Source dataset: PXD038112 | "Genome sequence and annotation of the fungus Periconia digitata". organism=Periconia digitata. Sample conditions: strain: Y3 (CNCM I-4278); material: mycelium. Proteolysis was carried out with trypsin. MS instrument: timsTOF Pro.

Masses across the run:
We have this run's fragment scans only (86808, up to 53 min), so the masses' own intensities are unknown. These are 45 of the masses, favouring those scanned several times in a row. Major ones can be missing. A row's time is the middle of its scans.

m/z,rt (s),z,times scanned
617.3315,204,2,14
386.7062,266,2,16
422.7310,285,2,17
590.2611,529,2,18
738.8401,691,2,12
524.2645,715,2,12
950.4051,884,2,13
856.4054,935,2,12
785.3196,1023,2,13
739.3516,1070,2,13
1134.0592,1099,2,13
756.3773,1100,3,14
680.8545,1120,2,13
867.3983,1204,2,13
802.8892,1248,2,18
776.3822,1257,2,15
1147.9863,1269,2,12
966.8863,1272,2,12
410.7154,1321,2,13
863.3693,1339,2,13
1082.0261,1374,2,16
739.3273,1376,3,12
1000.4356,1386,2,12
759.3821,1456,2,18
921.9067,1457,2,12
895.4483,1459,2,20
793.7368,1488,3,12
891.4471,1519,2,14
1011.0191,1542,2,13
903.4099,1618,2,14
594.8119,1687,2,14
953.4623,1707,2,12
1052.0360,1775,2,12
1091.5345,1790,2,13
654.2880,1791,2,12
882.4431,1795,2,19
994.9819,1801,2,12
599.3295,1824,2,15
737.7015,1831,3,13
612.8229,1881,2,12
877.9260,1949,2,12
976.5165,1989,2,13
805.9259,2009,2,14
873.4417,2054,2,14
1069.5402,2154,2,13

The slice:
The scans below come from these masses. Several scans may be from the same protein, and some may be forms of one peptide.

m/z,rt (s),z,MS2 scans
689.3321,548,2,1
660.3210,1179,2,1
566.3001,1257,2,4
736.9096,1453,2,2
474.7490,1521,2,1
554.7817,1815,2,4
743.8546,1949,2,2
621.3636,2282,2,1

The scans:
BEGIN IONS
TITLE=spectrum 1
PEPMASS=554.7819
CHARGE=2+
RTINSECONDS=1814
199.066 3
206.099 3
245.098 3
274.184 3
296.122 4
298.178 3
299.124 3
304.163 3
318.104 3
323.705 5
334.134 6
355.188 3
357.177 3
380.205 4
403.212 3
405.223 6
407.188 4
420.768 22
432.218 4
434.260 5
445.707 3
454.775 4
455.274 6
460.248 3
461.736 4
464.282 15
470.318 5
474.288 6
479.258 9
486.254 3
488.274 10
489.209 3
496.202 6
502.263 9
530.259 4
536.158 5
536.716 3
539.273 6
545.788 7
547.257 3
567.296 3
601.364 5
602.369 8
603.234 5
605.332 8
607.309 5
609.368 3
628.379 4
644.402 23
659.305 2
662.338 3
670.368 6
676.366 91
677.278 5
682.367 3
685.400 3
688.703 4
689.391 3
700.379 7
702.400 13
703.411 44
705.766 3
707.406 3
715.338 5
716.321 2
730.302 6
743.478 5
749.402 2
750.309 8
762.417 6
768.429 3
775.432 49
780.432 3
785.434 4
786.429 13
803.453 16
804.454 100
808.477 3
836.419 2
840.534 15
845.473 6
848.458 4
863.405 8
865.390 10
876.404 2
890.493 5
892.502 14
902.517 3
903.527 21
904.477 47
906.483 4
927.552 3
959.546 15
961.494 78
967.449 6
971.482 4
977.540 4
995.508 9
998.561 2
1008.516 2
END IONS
Annotation:
- 334.13: b3
- 357.18: int. GEVA
- 474.29: y4
- 545.79: prec-H2O(2+)
- 605.33: y5
- 676.37: y6
- 750.31: b7
- 775.43: y7
- 863.41: b8
- 904.48: y8
- 961.49: y9
Leading candidate: FGEVAMDIVK
P(correct): 99%
Next best: none
Source protein: Phospholipid/glycerol acyltransferase domain-containing protein (PDIGIT_LOCUS3651, A0A9W4U6C2)

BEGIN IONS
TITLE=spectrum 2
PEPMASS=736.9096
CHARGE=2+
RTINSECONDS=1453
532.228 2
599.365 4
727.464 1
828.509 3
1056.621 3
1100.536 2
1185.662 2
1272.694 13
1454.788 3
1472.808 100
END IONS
Annotation:
- 599.37: y5
- 727.46: y6
- 828.51: y7
- 1056.62: y9
- 1100.54: b10
- 1185.66: y10
- 1272.69: y11
- 1472.81: prec
Leading candidate: SISEDITKPEIIK
P(correct): 99%
Next best: none
Source protein: Ribosome quality control complex subunit 2 (PDIGIT_LOCUS8229, A0A9W4XVX2)

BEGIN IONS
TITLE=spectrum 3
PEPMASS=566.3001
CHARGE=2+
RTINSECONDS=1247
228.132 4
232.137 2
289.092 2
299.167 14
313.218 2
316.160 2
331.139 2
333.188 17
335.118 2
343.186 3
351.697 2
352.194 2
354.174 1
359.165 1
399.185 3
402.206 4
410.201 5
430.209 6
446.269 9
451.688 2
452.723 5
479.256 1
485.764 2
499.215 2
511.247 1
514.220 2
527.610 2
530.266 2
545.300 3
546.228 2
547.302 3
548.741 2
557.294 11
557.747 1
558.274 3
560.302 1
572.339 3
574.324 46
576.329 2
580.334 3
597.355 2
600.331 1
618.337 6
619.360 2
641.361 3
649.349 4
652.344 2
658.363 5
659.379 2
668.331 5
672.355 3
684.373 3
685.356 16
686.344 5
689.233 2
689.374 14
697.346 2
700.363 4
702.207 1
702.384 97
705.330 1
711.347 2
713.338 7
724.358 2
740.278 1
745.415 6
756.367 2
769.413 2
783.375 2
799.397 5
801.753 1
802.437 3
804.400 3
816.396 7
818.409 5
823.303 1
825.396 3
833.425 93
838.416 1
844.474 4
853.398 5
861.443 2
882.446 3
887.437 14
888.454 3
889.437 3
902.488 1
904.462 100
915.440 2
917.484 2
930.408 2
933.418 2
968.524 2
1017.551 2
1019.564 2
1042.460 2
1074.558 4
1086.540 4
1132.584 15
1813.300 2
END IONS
Annotation:
- 228.13: b3
- 232.14: y2
- 299.17: b4
- 316.16: y3-NH3
- 331.14: int. AMQ
- 333.19: y3
- 343.19: y6-NH3(2+)
- 351.70: y6(2+)
- 430.21: b5
- 446.27: y4
- 557.29: prec-H2O(2+)
- 558.27: b6
- 574.32: y5
- 668.33: b7-H2O
- 684.37: y6-H2O
- 685.36: y6-NH3
- 702.38: y6
- 799.40: b8
- 816.40: y7-NH3
- 833.43: y7
- 882.45: b9-H2O
- 887.44: y8-NH3
- 904.46: y8
- 1017.55: y9
- 1074.56: y10
Leading candidate: GGIAMQQLTGR
P(correct): 99%
Next best: none
Source protein: Phospholipid/glycerol acyltransferase domain-containing protein (PDIGIT_LOCUS3651, A0A9W4U6C2)
Probably co-isolated: ESDIAALTADK [z=2] - y5 547.30, y6 618.34, y7 689.37, y9 917.48

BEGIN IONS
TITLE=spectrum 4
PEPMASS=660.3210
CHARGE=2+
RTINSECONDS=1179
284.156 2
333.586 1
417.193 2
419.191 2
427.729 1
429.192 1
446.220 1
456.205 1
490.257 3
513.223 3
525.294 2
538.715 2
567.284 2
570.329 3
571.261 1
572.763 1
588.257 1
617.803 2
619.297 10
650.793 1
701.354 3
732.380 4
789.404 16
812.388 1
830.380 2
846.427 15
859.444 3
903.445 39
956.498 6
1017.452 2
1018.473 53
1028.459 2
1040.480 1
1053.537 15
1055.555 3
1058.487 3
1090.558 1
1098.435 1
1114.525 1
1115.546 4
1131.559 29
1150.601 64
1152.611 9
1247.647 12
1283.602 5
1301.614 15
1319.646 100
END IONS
Annotation:
- 284.16: b3-H2O
- 417.19: b4
- 429.19: int. GLEE
- 456.21: b5-H2O
- 490.26: y4
- 513.22: b6-H2O
- 588.26: b7
- 619.30: y5
- 732.38: y6
- 789.40: y7
- 830.38: b9
- 846.43: y8
- 903.45: y9
- 1018.47: y10
- 1040.48: b11-H2O
- 1058.49: b11
- 1114.53: y11-NH3
- 1131.56: y11
Leading candidate: STIDGGGLEEVSR
P(correct): 99%
Next best: none
Source protein: Phospholipid/glycerol acyltransferase domain-containing protein (PDIGIT_LOCUS3651, A0A9W4U6C2)

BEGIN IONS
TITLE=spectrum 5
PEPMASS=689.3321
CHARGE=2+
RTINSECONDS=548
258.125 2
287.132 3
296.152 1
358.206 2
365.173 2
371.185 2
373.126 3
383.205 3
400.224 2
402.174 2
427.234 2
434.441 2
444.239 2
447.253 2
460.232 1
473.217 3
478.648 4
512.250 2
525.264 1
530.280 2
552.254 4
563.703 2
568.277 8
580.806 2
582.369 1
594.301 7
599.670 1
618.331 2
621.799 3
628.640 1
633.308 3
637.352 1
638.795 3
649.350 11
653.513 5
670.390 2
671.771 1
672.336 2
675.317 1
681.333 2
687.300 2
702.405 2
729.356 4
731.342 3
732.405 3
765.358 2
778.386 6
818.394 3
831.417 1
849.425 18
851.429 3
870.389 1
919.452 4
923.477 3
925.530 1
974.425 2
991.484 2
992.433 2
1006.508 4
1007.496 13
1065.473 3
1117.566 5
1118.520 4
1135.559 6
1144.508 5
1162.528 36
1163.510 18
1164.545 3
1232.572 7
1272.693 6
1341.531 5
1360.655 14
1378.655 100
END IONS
Annotation:
- 358.21: y3-H2O
- 371.19: b3
- 447.25: y4
- 530.28: y5-H2O
- 568.28: y11(2+)
- 649.35: y6
- 778.39: y7
- 831.42: y8-H2O
- 849.43: y8
- 1007.50: y10
- 1118.52: y11-NH3
- 1135.56: y11
Leading candidate: LEQSAAETTAQTK
P(correct): 85%
Next best: none
Source protein: Ribosome quality control complex subunit 2 (PDIGIT_LOCUS8229, A0A9W4XVX2)

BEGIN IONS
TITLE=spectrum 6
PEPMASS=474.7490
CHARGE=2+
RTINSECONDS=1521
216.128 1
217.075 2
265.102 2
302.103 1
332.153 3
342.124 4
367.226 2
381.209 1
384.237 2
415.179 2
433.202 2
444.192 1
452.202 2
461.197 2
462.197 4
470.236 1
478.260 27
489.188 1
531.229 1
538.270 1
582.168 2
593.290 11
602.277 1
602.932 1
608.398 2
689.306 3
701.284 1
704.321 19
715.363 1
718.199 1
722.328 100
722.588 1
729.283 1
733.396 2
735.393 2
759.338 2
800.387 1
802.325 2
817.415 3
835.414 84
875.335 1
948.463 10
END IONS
Annotation:
- 342.12: int. EDP
- 381.21: y3
- 478.26: y4
- 593.29: y5
- 704.32: y6-H2O
- 715.36: b6
- 722.33: y6
- 817.42: y7-H2O
- 835.41: y7
Leading candidate: IIEDPFSK
P(correct): 99%
Next best: none
Source protein: Phospholipid/glycerol acyltransferase domain-containing protein (PDIGIT_LOCUS3651, A0A9W4U6C2)

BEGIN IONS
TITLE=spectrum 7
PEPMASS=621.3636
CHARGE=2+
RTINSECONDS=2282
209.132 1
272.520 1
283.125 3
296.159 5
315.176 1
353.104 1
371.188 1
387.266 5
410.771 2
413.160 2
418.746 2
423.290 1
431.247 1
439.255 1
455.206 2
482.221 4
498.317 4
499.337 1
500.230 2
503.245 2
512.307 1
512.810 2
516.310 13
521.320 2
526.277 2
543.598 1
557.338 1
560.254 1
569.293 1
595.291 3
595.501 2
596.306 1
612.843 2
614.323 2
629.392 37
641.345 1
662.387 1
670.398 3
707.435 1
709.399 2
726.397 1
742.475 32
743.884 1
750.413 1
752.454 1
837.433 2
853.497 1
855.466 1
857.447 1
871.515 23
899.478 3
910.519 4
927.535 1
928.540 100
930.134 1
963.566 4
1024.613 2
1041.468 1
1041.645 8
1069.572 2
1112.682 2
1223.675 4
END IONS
Annotation:
- 296.16: b3-H2O
- 371.19: b4
- 387.27: y3
- 482.22: b5-H2O
- 500.23: b5
- 512.31: y9-H2O(2+)
- 516.31: y4
- 521.32: y9(2+)
- 612.84: prec-NH3(2+)
- 629.39: y5
- 726.40: b7
- 742.48: y6
- 837.43: b8-H2O
- 853.50: y7-H2O
- 871.52: y7
- 910.52: y8-H2O
- 928.54: y8
Leading candidate: EAIGELLEVIR
P(correct): 90%
Next best: none
Source protein: Phospholipid/glycerol acyltransferase domain-containing protein (PDIGIT_LOCUS3651, A0A9W4U6C2)

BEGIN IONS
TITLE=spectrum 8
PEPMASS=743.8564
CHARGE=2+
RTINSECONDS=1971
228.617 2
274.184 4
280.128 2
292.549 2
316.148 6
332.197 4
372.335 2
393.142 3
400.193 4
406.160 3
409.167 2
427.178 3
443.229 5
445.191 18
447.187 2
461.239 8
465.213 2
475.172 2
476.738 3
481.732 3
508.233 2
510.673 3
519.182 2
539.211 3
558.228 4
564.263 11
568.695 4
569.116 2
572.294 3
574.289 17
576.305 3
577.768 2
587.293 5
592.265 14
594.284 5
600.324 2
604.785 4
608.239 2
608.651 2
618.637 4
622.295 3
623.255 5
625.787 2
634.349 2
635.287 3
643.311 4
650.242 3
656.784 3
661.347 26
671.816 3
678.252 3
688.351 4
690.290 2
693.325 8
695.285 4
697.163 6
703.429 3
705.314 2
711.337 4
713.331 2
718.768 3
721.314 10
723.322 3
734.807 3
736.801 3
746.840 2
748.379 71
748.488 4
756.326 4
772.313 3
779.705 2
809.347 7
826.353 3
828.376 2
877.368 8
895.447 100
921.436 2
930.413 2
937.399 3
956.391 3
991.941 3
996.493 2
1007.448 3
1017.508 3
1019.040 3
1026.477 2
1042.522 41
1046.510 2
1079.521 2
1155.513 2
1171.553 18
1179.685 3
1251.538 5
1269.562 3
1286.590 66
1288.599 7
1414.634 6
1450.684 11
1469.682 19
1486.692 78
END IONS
Annotation:
- 316.15: b3
- 332.20: y3
- 427.18: b4-H2O
- 443.23: y4-H2O
- 445.19: b4
- 461.24: y4
- 539.21: int. DEFF
- 564.26: a5
- 577.77: y10-NH3(2+)
- 592.27: b5
- 635.29: y11-NH3(2+)
- 661.35: y6
- 693.33: y12(2+)
- 721.31: b6-H2O
- 748.38: y7
- 826.35: b7
- 895.45: y8
- 1026.48: b9
- 1042.52: y9
- 1155.51: b10
- 1171.55: y10
- 1269.56: y11-NH3
- 1286.59: y11
- 1486.69: prec
Leading candidate: TVDEFFSSIEGQK
P(correct): 99%
Next best: none
Source protein: Ribosome quality control complex subunit 2 (PDIGIT_LOCUS8229, A0A9W4XVX2)

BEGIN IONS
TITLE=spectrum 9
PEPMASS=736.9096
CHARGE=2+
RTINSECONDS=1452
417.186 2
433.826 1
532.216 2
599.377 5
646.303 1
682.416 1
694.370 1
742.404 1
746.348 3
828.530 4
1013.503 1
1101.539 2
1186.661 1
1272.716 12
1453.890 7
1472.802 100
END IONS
Annotation:
- 532.22: b5
- 599.38: y5
- 746.35: b7
- 828.53: y7
- 1272.72: y11
Leading candidate: SISEDITKPEIIK
P(correct): 90%
Next best: none
Source protein: Ribosome quality control complex subunit 2 (PDIGIT_LOCUS8229, A0A9W4XVX2)

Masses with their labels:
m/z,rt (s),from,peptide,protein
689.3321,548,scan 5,LEQSAAETTAQTK,Ribosome quality control complex subunit 2 (A0A9W4XVX2)
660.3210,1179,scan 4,STIDGGGLEEVSR,Phospholipid/glycerol acyltransferase domain-containing protein (A0A9W4U6C2)
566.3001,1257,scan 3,GGIAMQQLTGR,Phospholipid/glycerol acyltransferase domain-containing protein (A0A9W4U6C2)
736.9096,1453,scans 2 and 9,SISEDITKPEIIK,Ribosome quality control complex subunit 2 (A0A9W4XVX2)
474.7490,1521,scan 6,IIEDPFSK,Phospholipid/glycerol acyltransferase domain-containing protein (A0A9W4U6C2)
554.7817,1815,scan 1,FGEVAMDIVK,Phospholipid/glycerol acyltransferase domain-containing protein (A0A9W4U6C2)
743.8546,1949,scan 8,TVDEFFSSIEGQK,Ribosome quality control complex subunit 2 (A0A9W4XVX2)
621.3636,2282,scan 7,EAIGELLEVIR,Phospholipid/glycerol acyltransferase domain-containing protein (A0A9W4U6C2)

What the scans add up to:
- Scans 1, 3, 4, 6 and 7: 5 peptides of Phospholipid/glycerol acyltransferase domain-containing protein (PDIGIT_LOCUS3651, A0A9W4U6C2). These scans cover residues 178-188, 322-332, 544-553, 604-611 and 710-722 of its 769 residues.
- Scans 2, 5, 8 and 9: 3 peptides of Ribosome quality control complex subunit 2 (PDIGIT_LOCUS8229, A0A9W4XVX2). These scans cover residues 253-265, 318-330 and 934-946 of its 1133 residues.